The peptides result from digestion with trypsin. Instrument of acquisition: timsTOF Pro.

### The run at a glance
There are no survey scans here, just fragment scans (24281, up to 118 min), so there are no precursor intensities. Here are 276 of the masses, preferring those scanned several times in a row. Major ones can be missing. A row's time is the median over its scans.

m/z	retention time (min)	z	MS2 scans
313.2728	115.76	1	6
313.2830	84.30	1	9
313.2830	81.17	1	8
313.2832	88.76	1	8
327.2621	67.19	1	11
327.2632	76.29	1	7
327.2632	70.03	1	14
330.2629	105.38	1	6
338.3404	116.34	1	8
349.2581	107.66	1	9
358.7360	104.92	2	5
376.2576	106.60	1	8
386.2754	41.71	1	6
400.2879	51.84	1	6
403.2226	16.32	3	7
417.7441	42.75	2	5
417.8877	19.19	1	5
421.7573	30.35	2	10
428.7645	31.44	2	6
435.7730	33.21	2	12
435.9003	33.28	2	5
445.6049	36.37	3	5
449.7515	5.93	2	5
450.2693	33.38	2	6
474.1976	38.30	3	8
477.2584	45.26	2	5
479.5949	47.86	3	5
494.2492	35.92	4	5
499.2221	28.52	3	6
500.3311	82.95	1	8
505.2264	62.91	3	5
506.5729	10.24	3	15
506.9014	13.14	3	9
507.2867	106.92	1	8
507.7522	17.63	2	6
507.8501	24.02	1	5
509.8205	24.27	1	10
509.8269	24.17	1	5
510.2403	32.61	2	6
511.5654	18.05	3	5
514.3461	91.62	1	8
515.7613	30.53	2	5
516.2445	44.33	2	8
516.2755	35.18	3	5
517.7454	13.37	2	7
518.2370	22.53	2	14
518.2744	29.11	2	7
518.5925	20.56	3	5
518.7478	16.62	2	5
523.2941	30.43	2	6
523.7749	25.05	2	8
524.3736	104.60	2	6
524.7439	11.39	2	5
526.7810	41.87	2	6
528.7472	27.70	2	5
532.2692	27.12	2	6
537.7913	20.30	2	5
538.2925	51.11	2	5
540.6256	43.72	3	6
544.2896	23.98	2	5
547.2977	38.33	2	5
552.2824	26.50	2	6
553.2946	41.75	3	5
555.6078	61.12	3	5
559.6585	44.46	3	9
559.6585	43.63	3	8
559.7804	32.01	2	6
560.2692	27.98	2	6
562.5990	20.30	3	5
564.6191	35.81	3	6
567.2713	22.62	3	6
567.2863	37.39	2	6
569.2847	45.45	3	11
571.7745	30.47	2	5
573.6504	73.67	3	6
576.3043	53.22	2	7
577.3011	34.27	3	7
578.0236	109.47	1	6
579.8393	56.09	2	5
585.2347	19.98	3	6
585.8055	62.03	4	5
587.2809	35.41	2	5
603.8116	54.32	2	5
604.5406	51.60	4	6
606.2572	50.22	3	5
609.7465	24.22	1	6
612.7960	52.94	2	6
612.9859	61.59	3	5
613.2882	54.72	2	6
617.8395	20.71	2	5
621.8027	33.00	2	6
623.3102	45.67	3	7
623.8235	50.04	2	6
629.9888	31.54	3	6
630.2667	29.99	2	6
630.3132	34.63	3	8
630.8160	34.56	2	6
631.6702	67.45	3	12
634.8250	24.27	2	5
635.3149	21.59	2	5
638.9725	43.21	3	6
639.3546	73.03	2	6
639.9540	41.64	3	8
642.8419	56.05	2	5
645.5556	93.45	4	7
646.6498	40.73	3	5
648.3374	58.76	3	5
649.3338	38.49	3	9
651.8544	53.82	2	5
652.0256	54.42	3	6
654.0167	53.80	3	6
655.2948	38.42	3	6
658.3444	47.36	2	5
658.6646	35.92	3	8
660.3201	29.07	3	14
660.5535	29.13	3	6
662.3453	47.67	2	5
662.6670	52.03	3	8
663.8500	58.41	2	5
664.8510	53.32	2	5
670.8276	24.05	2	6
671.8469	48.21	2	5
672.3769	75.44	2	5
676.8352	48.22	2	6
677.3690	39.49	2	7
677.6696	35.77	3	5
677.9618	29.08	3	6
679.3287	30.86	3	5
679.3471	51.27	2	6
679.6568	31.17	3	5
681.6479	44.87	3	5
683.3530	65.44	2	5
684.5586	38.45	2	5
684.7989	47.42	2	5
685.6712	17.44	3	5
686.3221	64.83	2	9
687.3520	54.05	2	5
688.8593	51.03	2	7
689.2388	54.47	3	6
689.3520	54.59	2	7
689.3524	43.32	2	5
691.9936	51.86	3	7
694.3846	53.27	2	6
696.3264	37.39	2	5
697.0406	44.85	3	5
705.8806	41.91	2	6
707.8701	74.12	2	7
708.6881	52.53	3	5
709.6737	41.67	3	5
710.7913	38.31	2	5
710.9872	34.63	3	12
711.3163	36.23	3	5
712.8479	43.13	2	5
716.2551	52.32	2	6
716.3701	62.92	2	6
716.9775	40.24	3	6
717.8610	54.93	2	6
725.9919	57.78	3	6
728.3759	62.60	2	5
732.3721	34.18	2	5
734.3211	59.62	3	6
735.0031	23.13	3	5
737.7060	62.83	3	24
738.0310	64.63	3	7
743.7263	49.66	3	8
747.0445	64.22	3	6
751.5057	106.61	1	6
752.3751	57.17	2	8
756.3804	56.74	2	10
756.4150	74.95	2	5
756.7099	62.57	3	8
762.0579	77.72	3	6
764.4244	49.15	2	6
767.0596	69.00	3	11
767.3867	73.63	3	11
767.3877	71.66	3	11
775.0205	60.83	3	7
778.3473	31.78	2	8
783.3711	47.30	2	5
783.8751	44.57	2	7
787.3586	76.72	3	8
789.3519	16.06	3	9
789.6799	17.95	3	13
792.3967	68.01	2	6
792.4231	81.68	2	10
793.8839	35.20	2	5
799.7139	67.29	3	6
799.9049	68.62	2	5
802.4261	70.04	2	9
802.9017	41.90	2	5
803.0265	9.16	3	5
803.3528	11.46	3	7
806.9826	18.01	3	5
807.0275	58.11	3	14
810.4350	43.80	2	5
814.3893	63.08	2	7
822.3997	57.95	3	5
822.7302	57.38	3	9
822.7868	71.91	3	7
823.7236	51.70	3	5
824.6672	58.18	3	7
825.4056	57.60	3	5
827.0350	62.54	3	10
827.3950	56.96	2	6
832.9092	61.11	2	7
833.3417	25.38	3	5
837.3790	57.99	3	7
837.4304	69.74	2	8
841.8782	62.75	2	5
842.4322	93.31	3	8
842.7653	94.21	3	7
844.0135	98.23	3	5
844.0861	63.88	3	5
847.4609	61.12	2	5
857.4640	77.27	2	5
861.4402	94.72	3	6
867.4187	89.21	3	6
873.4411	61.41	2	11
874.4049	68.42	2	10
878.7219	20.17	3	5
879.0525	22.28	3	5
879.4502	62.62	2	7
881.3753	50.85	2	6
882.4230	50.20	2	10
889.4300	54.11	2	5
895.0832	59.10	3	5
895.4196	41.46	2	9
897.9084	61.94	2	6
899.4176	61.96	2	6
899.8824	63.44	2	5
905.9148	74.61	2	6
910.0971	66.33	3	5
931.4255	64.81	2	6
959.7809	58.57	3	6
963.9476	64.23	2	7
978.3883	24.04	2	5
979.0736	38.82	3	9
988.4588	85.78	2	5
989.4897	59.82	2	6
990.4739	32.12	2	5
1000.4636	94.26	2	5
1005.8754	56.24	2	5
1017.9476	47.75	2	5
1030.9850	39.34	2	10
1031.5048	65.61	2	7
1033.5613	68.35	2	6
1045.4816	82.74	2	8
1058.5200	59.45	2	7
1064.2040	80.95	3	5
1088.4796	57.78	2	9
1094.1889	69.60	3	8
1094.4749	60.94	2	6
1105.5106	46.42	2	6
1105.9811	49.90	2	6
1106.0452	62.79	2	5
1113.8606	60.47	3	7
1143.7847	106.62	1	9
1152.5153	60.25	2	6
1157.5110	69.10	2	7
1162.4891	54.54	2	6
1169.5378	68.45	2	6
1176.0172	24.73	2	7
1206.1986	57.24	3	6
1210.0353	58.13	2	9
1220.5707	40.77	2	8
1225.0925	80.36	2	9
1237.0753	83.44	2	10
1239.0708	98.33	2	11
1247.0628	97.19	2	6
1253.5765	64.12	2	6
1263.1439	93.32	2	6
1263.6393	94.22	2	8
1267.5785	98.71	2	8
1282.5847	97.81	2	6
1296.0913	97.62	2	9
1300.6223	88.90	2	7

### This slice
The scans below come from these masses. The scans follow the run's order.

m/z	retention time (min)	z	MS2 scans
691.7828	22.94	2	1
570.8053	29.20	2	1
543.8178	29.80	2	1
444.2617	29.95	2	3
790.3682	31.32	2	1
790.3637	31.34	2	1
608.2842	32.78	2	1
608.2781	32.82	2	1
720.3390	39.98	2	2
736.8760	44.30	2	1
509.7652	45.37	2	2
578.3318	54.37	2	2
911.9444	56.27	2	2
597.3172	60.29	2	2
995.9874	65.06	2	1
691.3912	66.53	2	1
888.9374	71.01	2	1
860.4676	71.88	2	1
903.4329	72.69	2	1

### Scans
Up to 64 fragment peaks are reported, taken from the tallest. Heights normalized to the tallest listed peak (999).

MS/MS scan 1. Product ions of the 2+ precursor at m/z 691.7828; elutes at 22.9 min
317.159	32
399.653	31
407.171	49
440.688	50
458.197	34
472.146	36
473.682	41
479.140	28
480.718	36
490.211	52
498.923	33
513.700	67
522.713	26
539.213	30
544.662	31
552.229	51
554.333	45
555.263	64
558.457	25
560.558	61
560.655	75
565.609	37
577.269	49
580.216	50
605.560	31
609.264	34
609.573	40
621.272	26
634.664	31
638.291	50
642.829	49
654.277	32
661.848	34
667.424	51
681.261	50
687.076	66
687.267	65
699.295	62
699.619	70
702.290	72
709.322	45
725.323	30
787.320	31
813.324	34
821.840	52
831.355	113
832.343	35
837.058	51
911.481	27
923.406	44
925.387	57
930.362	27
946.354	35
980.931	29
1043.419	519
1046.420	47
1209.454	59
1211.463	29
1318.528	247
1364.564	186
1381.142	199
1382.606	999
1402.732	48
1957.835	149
Suggested sequence: (-17.03)-QIDPDEM(+15.99)GDHAR
Probability: 90%
Competing matches: none close
Fragment assignments: 407.17 is y(7)-H2O^2, 473.68 is y(8)^2, 513.70 is y(9)-NH3^2, 552.23 is b(5), 555.26 is y(5), 681.26 is b(6), 702.29 is y(6), 813.32 is y(7)-H2O, 831.36 is y(7), 946.35 is y(8), 1043.42 is y(9)

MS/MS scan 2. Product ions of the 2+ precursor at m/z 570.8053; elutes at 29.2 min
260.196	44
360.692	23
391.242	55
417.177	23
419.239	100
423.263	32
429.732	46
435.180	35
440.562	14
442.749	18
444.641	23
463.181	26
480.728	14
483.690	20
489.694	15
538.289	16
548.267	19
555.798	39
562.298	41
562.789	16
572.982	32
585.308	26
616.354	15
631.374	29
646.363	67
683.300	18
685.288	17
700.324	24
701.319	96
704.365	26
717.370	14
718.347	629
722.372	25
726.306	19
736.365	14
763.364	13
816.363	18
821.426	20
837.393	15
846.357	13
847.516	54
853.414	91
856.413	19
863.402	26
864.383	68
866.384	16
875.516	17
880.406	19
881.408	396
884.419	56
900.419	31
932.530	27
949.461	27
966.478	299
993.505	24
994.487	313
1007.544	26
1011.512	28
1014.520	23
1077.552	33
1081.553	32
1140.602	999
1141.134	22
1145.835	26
Suggested sequence: ALYASPDYLK
Probability: 70%
Competing matches: none close
Fragment assignments: 260.20 is y(2), 423.26 is y(3), 463.18 is internal-SPDY, 538.29 is y(4), 562.30 is p-NH3^2, 585.31 is b(6)-H2O, 700.32 is b(7)-H2O, 704.37 is y(6)-H2O, 718.35 is b(7), 722.37 is y(6), 853.41 is a(8), 863.40 is b(8)-H2O, 881.41 is b(8), 994.49 is b(9), 1140.60 is p

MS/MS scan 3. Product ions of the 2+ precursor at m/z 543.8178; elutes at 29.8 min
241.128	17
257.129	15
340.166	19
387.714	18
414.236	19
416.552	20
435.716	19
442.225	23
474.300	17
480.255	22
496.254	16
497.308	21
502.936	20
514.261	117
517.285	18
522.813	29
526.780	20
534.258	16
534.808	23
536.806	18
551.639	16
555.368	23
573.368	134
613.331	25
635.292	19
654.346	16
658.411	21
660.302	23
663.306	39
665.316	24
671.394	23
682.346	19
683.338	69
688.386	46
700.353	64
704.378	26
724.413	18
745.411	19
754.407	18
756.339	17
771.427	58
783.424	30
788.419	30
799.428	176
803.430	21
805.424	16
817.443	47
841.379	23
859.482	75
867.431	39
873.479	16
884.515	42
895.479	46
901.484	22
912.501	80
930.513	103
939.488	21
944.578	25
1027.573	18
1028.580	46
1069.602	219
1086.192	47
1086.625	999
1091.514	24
Suggested sequence: RIEDVSVLR
Probability: 99%
Competing matches: none close
Fragment assignments: 474.30 is y(4), 496.25 is b(4)-H2O, 514.26 is b(4), 534.81 is p-H2O^2, 555.37 is y(5)-H2O, 573.37 is y(5), 613.33 is b(5), 682.35 is b(6)-H2O, 683.34 is b(6)-NH3, 688.39 is y(6), 700.35 is b(6), 771.43 is a(7), 799.43 is b(7), 817.44 is y(7), 884.52 is a(8), 895.48 is b(8)-NH3, 912.50 is b(8), 930.51 is y(8), 1086.63 is p

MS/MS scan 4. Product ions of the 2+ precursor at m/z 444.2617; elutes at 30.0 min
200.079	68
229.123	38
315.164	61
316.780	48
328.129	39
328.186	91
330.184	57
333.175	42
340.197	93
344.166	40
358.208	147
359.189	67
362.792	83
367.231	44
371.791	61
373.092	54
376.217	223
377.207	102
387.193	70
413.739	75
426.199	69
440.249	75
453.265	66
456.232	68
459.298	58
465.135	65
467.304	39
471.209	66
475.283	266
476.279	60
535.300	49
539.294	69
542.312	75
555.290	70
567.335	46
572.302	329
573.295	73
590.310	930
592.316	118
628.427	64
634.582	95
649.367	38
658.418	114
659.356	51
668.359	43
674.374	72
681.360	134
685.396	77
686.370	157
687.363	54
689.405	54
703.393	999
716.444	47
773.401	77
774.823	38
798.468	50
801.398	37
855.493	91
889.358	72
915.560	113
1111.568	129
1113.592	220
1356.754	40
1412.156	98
Suggested sequence: ALIDVQTK
Probability: 99%
Competing matches: none close
Fragment assignments: 328.19 is internal-IDV, 358.21 is y(3)-H2O, 359.19 is y(3)-NH3, 376.22 is y(3), 475.28 is y(4), 572.30 is y(5)-H2O, 573.30 is y(5)-NH3, 590.31 is y(5), 685.40 is y(6)-H2O, 686.37 is y(6)-NH3, 703.39 is y(6), 798.47 is y(7)-H2O

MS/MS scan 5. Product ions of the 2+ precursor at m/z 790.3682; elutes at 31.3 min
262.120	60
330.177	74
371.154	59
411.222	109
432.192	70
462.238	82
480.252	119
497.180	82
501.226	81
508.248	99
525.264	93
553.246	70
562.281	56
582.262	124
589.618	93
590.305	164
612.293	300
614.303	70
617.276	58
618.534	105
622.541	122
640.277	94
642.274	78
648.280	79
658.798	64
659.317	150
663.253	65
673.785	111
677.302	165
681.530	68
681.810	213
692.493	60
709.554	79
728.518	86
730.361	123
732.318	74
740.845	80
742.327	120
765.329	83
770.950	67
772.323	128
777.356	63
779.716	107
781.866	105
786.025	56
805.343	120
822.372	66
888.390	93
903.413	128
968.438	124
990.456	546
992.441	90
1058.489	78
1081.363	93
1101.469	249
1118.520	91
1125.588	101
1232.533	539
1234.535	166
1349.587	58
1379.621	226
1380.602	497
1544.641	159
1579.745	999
Suggested sequence: VTFNQSYQSNTYK
Probability: 99%
Competing matches: none close
Fragment assignments: 330.18 is b(3)-H2O, 411.22 is y(3), 462.24 is b(4), 508.25 is y(4)-NH3, 525.26 is y(4), 590.31 is b(5), 612.29 is y(5), 659.32 is b(6)-H2O, 681.81 is y(11)-NH3^2, 732.32 is y(12)-NH3^2, 740.85 is y(12)^2, 781.87 is p-NH3^2, 822.37 is b(7)-H2O, 903.41 is y(7), 968.44 is b(8), 990.46 is y(8), 1101.47 is y(9)-NH3, 1118.52 is y(9), 1232.53 is y(10), 1379.62 is y(11)

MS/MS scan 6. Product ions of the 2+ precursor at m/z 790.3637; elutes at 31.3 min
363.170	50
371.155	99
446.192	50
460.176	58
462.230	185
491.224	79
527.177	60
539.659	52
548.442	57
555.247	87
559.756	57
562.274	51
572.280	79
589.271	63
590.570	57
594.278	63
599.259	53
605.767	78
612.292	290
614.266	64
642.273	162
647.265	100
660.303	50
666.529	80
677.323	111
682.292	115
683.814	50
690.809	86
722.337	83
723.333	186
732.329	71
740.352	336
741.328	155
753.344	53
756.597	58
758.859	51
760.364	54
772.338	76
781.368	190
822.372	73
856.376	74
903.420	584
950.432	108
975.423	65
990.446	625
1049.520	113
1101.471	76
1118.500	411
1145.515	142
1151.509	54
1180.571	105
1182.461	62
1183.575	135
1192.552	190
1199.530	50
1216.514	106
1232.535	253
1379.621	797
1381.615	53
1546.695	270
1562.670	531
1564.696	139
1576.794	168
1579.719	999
The same precursor as scan 5 and at about the same time. The peaks in common include scan 5's b(4), y(5), y(7), y(8), y(9), y(10) and y(11).
Suggested sequence: VTFNQSYQSNTYK
Probability: 99%
Competing matches: none close
Fragment assignments: 462.23 is b(4), 491.22 is internal-TFNQ, 559.76 is y(9)^2, 572.28 is b(5)-H2O, 594.28 is y(5)-H2O, 612.29 is y(5), 660.30 is b(6)-NH3, 677.32 is b(6), 722.34 is y(6)-H2O, 723.33 is y(6)-NH3, 732.33 is y(12)-NH3^2, 740.35 is y(6), 781.37 is p-H2O^2, 822.37 is b(7)-H2O, 903.42 is y(7), 950.43 is b(8)-H2O, 990.45 is y(8), 1101.47 is y(9)-NH3, 1118.50 is y(9), 1151.51 is b(10)-H2O, 1232.54 is y(10), 1379.62 is y(11), 1579.72 is p

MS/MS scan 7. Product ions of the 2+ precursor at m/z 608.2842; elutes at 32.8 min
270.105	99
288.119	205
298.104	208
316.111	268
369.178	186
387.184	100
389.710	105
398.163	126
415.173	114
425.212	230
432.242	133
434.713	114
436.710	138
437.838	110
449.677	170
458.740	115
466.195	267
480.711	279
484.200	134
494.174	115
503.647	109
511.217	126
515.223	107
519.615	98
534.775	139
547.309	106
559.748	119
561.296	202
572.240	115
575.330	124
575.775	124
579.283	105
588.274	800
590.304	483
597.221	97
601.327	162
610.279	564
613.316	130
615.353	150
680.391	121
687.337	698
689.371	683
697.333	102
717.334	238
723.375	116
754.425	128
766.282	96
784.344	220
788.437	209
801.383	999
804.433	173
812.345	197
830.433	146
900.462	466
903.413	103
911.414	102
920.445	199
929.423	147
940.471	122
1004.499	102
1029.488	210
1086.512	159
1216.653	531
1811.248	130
Suggested sequence: EGEVNVYSYR
Probability: 99%
Competing matches: none close
Fragment assignments: 288.12 is a(3), 298.10 is b(3)-H2O, 316.11 is b(3), 387.18 is a(4), 415.17 is b(4), 425.21 is y(3), 511.22 is b(5)-H2O, 588.27 is y(4), 610.28 is b(6)-H2O, 687.34 is y(5), 784.34 is y(6)-NH3, 801.38 is y(6), 900.46 is y(7), 1029.49 is y(8), 1086.51 is y(9)

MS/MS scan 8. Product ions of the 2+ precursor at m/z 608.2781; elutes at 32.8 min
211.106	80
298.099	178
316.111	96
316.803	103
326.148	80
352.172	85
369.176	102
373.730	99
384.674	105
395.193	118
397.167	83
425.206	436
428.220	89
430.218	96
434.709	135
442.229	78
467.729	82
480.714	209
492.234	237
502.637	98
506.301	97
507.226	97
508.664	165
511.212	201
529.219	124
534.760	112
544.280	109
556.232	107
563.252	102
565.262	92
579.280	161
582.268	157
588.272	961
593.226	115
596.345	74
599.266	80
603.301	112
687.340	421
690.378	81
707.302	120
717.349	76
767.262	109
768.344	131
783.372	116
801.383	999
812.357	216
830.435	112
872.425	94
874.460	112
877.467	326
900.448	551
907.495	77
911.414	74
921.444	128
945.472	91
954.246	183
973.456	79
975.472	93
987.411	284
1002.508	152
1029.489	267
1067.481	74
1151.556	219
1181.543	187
The same precursor as scan 7 and at about the same time. The peaks in common include scan 7's b(3), y(3), y(4), y(5), y(6), y(7) and y(8).
Suggested sequence: EGEVNVYSYR
Probability: 99%
Competing matches: none close
Fragment assignments: 298.10 is b(3)-H2O, 316.11 is b(3), 397.17 is b(4)-H2O, 425.21 is y(3), 511.21 is b(5)-H2O, 529.22 is b(5), 588.27 is y(4), 687.34 is y(5), 783.37 is y(6)-H2O, 801.38 is y(6), 900.45 is y(7), 1029.49 is y(8)

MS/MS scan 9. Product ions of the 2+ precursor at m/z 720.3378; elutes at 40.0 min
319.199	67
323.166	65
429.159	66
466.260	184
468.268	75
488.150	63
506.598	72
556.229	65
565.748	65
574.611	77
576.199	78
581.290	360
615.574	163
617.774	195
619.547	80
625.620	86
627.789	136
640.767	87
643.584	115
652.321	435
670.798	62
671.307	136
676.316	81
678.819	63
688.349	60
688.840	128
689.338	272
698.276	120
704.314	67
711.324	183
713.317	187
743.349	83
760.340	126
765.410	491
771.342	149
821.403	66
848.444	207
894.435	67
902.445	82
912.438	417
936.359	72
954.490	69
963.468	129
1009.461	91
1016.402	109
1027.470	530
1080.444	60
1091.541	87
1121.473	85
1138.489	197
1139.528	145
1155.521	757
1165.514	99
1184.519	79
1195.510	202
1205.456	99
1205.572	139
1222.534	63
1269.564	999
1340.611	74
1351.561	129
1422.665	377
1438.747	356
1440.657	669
Suggested sequence: VANQDM(+15.99)LADFTAK
Probability: 99%
Competing matches: none close
Fragment assignments: 319.20 is y(3), 466.26 is y(4), 581.29 is y(5), 652.32 is y(6), 670.80 is y(12)^2, 711.32 is p-H2O^2, 765.41 is y(7), 771.34 is b(7)-NH3, 848.44 is y(8)-CH4SO, 894.44 is y(8)-H2O, 912.44 is y(8), 963.47 is y(9)-CH4SO, 1009.46 is y(9)-H2O, 1027.47 is y(9), 1121.47 is b(10), 1138.49 is y(10)-NH3, 1155.52 is y(10), 1205.57 is y(11)-CH4SO, 1222.53 is b(11), 1269.56 is y(11), 1340.61 is y(12)

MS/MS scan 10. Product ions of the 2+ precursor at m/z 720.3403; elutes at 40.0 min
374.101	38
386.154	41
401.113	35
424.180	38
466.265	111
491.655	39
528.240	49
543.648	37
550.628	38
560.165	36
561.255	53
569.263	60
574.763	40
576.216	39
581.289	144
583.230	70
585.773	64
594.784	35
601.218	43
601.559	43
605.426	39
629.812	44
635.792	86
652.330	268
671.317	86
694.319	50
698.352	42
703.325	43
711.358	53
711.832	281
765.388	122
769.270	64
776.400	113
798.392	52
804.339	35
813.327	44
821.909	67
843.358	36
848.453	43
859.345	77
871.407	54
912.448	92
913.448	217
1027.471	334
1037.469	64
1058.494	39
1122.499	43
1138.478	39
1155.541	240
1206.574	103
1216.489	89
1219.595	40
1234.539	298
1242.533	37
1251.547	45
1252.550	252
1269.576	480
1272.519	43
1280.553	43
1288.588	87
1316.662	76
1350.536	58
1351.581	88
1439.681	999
The same precursor as scan 9 and at about the same time. Recurring here: that scan's y(4), y(5), y(6), y(8), y(9), y(10) and y(11).
Suggested sequence: VANQDM(+15.99)LADFTAK
Probability: 99%
Competing matches: none close
Fragment assignments: 466.27 is y(4), 528.24 is b(5), 569.26 is y(10)-H2O^2, 581.29 is y(5), 652.33 is y(6), 711.83 is p-NH3^2, 848.45 is y(8)-CH4SO, 912.45 is y(8), 1027.47 is y(9), 1155.54 is y(10), 1252.55 is y(11)-NH3, 1269.58 is y(11), 1439.68 is p

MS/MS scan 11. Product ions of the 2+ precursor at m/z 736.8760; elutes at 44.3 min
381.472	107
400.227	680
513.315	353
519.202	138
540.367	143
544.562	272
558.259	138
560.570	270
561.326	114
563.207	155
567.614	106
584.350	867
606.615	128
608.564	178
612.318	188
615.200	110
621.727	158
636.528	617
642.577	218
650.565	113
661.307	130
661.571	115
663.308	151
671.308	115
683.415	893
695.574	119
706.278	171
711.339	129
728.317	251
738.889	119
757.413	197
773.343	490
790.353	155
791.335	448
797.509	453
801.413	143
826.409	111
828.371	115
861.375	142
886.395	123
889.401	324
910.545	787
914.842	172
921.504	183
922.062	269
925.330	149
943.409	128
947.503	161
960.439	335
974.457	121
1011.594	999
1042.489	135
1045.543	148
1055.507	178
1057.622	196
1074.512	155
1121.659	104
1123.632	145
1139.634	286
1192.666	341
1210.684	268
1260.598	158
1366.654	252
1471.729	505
Suggested sequence: M(+15.99)DAQTNLVALPQR
Probability: 99%
Competing matches: none close
Fragment assignments: 400.23 is y(3), 513.32 is y(4), 561.33 is y(10)-H2O^2, 563.21 is b(5), 584.35 is y(5), 683.42 is y(6), 790.35 is b(7), 889.40 is b(8), 910.55 is y(8), 943.41 is b(9)-NH3, 960.44 is b(9), 1011.59 is y(9), 1055.51 is b(10)-H2O, 1121.66 is y(10)-H2O, 1139.63 is y(10), 1192.67 is y(11)-H2O, 1210.68 is y(11)

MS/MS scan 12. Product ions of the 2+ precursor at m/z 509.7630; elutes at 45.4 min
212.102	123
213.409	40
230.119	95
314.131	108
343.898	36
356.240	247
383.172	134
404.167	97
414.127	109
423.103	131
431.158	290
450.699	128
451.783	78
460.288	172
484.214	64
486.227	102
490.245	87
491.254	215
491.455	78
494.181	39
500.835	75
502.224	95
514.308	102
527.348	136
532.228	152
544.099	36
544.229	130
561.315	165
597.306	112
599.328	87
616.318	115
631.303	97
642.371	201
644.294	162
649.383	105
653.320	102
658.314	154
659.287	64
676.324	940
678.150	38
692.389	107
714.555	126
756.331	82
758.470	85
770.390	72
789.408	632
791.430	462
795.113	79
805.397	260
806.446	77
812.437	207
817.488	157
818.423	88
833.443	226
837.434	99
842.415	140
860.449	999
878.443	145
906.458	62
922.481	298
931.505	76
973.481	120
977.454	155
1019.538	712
Suggested sequence: SAALWDEVK
Probability: 99%
Competing matches: none close
Fragment assignments: 212.10 is b(3)-H2O, 486.23 is internal-ALWD, 490.25 is y(4), 644.29 is b(6), 658.31 is y(5)-H2O, 659.29 is y(5)-NH3, 676.32 is y(5), 789.41 is y(6), 860.45 is y(7), 931.51 is y(8)

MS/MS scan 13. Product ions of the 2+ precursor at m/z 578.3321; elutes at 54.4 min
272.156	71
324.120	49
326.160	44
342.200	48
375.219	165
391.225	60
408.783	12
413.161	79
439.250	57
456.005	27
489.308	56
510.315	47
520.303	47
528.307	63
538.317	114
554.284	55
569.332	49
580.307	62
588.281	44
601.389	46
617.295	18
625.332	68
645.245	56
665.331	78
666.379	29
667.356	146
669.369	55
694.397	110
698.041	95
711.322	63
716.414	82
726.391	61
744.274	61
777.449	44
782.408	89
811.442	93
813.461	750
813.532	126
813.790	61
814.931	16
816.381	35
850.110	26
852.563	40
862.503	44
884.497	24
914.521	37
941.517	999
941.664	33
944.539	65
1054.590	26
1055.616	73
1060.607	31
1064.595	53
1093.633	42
Suggested sequence: TLGAPDILVEK
Probability: 99%
Competing matches: none close
Fragment assignments: 272.16 is b(3), 342.20 is internal-DIL, 375.22 is y(3), 439.25 is internal-PDIL, 538.32 is internal-PDILV, 601.39 is y(5), 667.36 is internal-PDILVE, 716.41 is y(6), 813.46 is y(7), 884.50 is y(8), 941.52 is y(9)

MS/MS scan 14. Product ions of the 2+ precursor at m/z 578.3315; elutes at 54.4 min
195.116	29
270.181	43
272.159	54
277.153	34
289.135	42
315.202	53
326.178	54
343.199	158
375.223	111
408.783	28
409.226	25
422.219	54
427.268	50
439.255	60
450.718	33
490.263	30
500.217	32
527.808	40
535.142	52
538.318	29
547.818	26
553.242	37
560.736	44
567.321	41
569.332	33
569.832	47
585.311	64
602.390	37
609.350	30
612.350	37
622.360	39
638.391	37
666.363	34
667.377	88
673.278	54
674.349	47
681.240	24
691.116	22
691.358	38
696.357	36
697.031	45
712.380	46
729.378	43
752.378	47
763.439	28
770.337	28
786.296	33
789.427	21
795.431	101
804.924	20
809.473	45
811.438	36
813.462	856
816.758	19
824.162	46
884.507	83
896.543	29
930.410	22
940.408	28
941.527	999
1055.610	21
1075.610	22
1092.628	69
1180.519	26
Same precursor as scan 13 and at about the same time. Shared peaks include scan 13's b(3), y(3), y(7), y(8) and y(9).
Suggested sequence: TLGAPDILVEK
Probability: 99%
Competing matches: none close
Fragment assignments: 272.16 is b(3), 315.20 is a(4), 343.20 is b(4), 375.22 is y(3), 439.26 is internal-PDIL, 527.81 is y(10)^2, 538.32 is internal-PDILV, 569.33 is p-H2O^2, 763.44 is b(8)-H2O, 813.46 is y(7), 884.51 is y(8), 941.53 is y(9)

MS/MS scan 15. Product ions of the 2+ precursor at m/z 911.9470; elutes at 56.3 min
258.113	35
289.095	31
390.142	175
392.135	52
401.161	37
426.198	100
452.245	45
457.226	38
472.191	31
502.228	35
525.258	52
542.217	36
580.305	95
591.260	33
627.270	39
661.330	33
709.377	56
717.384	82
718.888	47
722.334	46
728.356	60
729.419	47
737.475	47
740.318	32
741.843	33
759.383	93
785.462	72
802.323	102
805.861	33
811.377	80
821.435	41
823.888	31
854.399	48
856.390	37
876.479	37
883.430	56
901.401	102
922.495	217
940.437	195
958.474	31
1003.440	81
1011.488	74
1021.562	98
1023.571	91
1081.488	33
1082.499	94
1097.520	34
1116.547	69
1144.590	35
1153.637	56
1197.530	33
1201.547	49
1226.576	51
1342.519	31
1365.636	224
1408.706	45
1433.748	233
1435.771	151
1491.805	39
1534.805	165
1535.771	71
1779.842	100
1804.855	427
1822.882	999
Suggested sequence: C(+57.02)QTPSDLVTLQQAYAK
Probability: 90%
Competing matches: none close
Fragment assignments: 289.10 is b(2), 390.14 is b(3), 452.25 is y(4), 580.31 is y(5), 717.38 is y(13)^2, 901.40 is b(8), 922.50 is y(8), 1021.56 is y(9), 1097.52 is b(10)-H2O, 1226.58 is b(11)-NH3, 1433.75 is y(13), 1534.81 is y(14), 1822.88 is p

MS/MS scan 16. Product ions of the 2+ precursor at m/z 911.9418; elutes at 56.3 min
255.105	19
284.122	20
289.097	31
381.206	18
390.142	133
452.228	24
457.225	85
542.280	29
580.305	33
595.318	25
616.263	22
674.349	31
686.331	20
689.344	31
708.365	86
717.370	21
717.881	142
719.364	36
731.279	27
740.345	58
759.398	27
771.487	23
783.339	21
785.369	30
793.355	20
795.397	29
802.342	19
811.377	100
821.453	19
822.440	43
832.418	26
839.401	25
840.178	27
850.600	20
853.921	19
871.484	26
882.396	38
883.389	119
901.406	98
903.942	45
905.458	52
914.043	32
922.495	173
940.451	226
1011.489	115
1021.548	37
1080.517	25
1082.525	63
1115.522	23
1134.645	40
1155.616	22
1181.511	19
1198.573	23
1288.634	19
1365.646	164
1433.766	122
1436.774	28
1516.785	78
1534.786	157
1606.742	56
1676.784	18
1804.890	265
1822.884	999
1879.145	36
The same precursor as scan 15 and at about the same time. The peaks in common include scan 15's b(3), b(8), y(5), y(8), y(9), y(13), y(13)^2 and y(14).
Suggested sequence: C(+57.02)QTPSDLVTLQQAYAK
Probability: 99%
Competing matches: none close
Fragment assignments: 289.10 is b(2), 381.21 is y(3), 390.14 is b(3), 580.31 is y(5), 708.37 is y(6), 717.37 is y(13)^2, 759.40 is y(14)-NH3^2, 802.34 is b(7), 821.45 is y(7), 883.39 is b(8)-H2O, 901.41 is b(8), 905.46 is y(8)-NH3, 922.50 is y(8), 1021.55 is y(9), 1115.52 is b(10), 1134.65 is y(10), 1433.77 is y(13), 1516.79 is y(14)-H2O, 1534.79 is y(14), 1676.78 is b(15), 1822.88 is p

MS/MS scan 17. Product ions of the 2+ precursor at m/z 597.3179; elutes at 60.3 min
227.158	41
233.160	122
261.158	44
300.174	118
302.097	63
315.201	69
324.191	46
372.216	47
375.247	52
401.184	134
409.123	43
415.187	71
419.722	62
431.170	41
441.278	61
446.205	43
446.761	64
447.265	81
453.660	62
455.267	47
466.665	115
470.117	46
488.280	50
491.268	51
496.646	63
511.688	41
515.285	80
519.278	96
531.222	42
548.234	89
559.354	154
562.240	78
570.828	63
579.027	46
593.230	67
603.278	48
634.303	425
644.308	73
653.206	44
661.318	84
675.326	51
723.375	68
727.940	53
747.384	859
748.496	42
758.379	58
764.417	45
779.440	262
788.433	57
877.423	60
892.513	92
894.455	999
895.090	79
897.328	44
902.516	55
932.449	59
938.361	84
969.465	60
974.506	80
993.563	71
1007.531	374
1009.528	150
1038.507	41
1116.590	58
Suggested sequence: SVLFIDADVSK
Probability: 99%
Competing matches: none close
Fragment assignments: 261.16 is internal-LF, 302.10 is internal-DAD, 315.20 is y(3)-H2O, 447.27 is b(4), 519.28 is y(5), 634.30 is y(6), 747.38 is y(7), 877.42 is y(8)-NH3, 894.46 is y(8), 1007.53 is y(9)

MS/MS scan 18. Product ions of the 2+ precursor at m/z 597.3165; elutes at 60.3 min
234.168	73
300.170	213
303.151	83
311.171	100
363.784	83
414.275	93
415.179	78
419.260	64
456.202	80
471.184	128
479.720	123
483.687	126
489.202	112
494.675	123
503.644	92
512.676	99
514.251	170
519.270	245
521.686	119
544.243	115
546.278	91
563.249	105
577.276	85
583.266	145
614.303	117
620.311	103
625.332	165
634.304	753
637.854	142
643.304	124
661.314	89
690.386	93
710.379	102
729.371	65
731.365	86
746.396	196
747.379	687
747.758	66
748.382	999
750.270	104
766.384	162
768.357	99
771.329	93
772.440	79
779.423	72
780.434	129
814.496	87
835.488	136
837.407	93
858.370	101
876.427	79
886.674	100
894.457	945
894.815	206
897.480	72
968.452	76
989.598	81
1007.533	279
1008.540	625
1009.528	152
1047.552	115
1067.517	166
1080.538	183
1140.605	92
The same precursor as scan 17 and at about the same time. Recurring here: that scan's y(5), y(6), y(7), y(8) and y(9).
Suggested sequence: SVLFIDADVSK
Probability: 99%
Competing matches: none close
Fragment assignments: 415.18 is internal-IDAD, 519.27 is y(5), 634.30 is y(6), 729.37 is y(7)-H2O, 746.40 is b(7), 747.38 is y(7), 876.43 is y(8)-H2O, 894.46 is y(8), 1007.53 is y(9), 1047.55 is b(10)

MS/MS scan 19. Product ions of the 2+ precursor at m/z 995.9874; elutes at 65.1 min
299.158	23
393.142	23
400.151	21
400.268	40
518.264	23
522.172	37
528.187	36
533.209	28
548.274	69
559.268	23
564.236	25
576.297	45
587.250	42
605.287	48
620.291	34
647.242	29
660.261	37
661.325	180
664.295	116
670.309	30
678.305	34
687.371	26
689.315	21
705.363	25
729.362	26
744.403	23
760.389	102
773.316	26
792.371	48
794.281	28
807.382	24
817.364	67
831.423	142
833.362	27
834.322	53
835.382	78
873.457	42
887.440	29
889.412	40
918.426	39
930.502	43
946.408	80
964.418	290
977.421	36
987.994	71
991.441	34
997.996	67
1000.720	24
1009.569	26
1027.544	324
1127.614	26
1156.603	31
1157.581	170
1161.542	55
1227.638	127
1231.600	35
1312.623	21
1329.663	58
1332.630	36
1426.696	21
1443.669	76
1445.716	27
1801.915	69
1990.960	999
Suggested sequence: FGLTEDTAEPVAVSDINGR
Probability: 90%
Competing matches: none close
Fragment assignments: 548.27 is b(5), 661.33 is y(6), 760.39 is y(7), 807.38 is a(8), 817.36 is b(8)-H2O, 831.42 is y(8), 835.38 is b(8), 930.50 is y(9), 946.41 is b(9)-H2O, 964.42 is b(9), 1027.54 is y(10), 1156.60 is y(11), 1227.64 is y(12), 1231.60 is b(12), 1312.62 is b(13)-H2O, 1426.70 is y(14)-NH3, 1990.96 is p

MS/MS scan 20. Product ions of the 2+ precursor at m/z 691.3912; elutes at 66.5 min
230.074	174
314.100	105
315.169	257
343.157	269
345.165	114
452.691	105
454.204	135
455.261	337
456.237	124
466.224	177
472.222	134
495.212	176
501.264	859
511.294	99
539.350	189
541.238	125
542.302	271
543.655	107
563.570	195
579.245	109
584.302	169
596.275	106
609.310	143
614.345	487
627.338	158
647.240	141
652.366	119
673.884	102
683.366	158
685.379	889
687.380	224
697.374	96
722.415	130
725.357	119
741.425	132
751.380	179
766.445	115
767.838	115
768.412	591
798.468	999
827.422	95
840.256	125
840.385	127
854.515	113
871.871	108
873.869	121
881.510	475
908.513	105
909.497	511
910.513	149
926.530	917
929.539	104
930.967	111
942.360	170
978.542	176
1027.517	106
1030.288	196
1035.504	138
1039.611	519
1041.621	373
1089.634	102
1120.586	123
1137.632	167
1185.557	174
Suggested sequence: GGDIIQLALPEQK
Probability: 99%
Competing matches: none close
Fragment assignments: 230.07 is b(3), 343.16 is b(4), 455.26 is y(8)-NH3^2, 456.24 is b(5), 501.26 is y(4), 511.29 is y(9)-H2O^2, 584.30 is b(6), 614.35 is y(5), 685.38 is y(6), 697.37 is b(7), 751.38 is b(8)-NH3, 768.41 is b(8), 798.47 is y(7), 881.51 is b(9), 908.51 is y(8)-H2O, 909.50 is y(8)-NH3, 926.53 is y(8), 978.54 is b(10), 1039.61 is y(9)

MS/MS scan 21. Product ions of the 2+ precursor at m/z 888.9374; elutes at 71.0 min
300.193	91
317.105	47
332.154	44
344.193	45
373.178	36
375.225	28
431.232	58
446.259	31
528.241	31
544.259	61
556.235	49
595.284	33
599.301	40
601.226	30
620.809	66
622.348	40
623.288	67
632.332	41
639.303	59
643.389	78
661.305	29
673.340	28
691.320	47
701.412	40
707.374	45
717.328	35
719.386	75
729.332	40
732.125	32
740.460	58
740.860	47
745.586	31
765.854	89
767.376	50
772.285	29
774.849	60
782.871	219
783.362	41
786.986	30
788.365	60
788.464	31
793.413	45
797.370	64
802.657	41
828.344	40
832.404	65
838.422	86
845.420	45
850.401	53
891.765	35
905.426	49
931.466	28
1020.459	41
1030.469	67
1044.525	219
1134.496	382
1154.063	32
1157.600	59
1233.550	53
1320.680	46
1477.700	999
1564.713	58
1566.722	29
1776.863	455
Suggested sequence: VISPFVNDC(+57.02)IADADLK
Probability: 99%
Competing matches: none close
Fragment assignments: 300.19 is b(3), 375.23 is y(3), 431.23 is internal-SPFV, 446.26 is y(4), 544.26 is y(5)-NH3, 632.33 is y(6), 643.39 is b(6), 782.87 is y(14)^2, 905.43 is y(8), 1020.46 is y(9), 1134.50 is y(10), 1477.70 is y(13), 1564.71 is y(14)

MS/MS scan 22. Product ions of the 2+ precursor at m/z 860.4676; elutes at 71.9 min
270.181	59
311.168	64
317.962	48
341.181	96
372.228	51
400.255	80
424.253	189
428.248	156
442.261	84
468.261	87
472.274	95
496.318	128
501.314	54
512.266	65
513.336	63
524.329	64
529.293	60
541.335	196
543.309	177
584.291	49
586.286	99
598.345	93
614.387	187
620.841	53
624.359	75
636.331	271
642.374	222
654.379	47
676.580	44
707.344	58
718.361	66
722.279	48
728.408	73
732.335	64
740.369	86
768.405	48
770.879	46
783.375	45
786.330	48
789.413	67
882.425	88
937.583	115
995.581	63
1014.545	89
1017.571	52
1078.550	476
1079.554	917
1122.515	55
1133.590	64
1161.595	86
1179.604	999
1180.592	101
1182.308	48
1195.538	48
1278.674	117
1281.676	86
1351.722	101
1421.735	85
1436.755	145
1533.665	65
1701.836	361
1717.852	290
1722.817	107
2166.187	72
Suggested sequence: GIISAVTPVVM(+15.99)PAFSSK
Probability: 90%
Competing matches: none close
Fragment assignments: 424.25 is b(5)-H2O, 442.26 is b(5), 513.34 is a(6), 541.34 is b(6), 614.39 is a(7), 636.33 is y(6), 642.37 is b(7), 783.38 is y(7), 882.43 is y(8), 937.58 is b(10), 1078.55 is y(10), 1161.60 is y(11)-H2O, 1179.60 is y(11), 1278.67 is y(12), 1436.76 is y(14)

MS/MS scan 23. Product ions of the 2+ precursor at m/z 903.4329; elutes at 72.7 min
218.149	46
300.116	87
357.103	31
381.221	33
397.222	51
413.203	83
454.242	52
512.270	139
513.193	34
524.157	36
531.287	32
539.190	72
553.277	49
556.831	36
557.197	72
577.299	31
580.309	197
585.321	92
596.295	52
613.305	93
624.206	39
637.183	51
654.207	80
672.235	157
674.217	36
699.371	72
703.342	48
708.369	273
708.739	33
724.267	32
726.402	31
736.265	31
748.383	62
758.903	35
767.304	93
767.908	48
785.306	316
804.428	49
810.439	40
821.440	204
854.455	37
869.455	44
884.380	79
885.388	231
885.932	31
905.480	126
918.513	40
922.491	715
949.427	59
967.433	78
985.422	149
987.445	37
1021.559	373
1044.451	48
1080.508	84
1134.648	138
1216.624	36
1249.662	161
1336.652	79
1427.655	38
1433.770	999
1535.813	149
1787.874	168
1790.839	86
Compared with scan 16, this peptide measures about 17.02 Da lighter. The peaks in common include scan 16's y(5), y(6), y(7), y(8), y(9), y(10) and y(13). Shifted by that mass: that scan's b(7) to 785.31, b(8) to 884.38.
Suggested sequence: C(+57.02)Q(-17.03)TPSDLVTLQQAYAK
Probability: 90%
Competing matches: none close
Fragment assignments: 218.15 is y(2), 300.12 is internal-PSD, 413.20 is internal-PSDL, 512.27 is internal-PSDLV, 539.19 is b(5)-H2O, 557.20 is b(5), 580.31 is y(5), 654.21 is b(6)-H2O, 672.24 is b(6), 708.37 is y(6), 758.90 is y(14)-H2O^2, 767.30 is b(7)-H2O, 767.91 is y(14)^2, 785.31 is b(7), 804.43 is y(7)-NH3, 821.44 is y(7), 884.38 is b(8), 905.48 is y(8)-NH3, 922.49 is y(8), 967.43 is b(9)-H2O, 985.42 is b(9), 1021.56 is y(9), 1080.51 is b(10)-H2O, 1134.65 is y(10), 1249.66 is y(11), 1433.77 is y(13)

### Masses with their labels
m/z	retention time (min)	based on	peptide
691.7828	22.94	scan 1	(-17.03)-QIDPDEM(+15.99)GDHAR
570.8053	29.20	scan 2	ALYASPDYLK (uncertain)
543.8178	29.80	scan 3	RIEDVSVLR
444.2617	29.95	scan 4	ALIDVQTK
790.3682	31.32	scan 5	VTFNQSYQSNTYK
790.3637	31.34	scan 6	VTFNQSYQSNTYK
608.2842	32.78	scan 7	EGEVNVYSYR
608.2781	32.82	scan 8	EGEVNVYSYR
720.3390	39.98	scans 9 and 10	VANQDM(+15.99)LADFTAK
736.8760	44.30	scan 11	M(+15.99)DAQTNLVALPQR
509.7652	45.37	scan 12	SAALWDEVK
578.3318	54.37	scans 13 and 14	TLGAPDILVEK
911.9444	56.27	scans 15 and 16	C(+57.02)QTPSDLVTLQQAYAK
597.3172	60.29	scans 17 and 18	SVLFIDADVSK
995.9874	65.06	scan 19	FGLTEDTAEPVAVSDINGR
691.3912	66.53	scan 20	GGDIIQLALPEQK
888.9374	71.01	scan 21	VISPFVNDC(+57.02)IADADLK
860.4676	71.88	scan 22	GIISAVTPVVM(+15.99)PAFSSK
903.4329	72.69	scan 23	C(+57.02)Q(-17.03)TPSDLVTLQQAYAK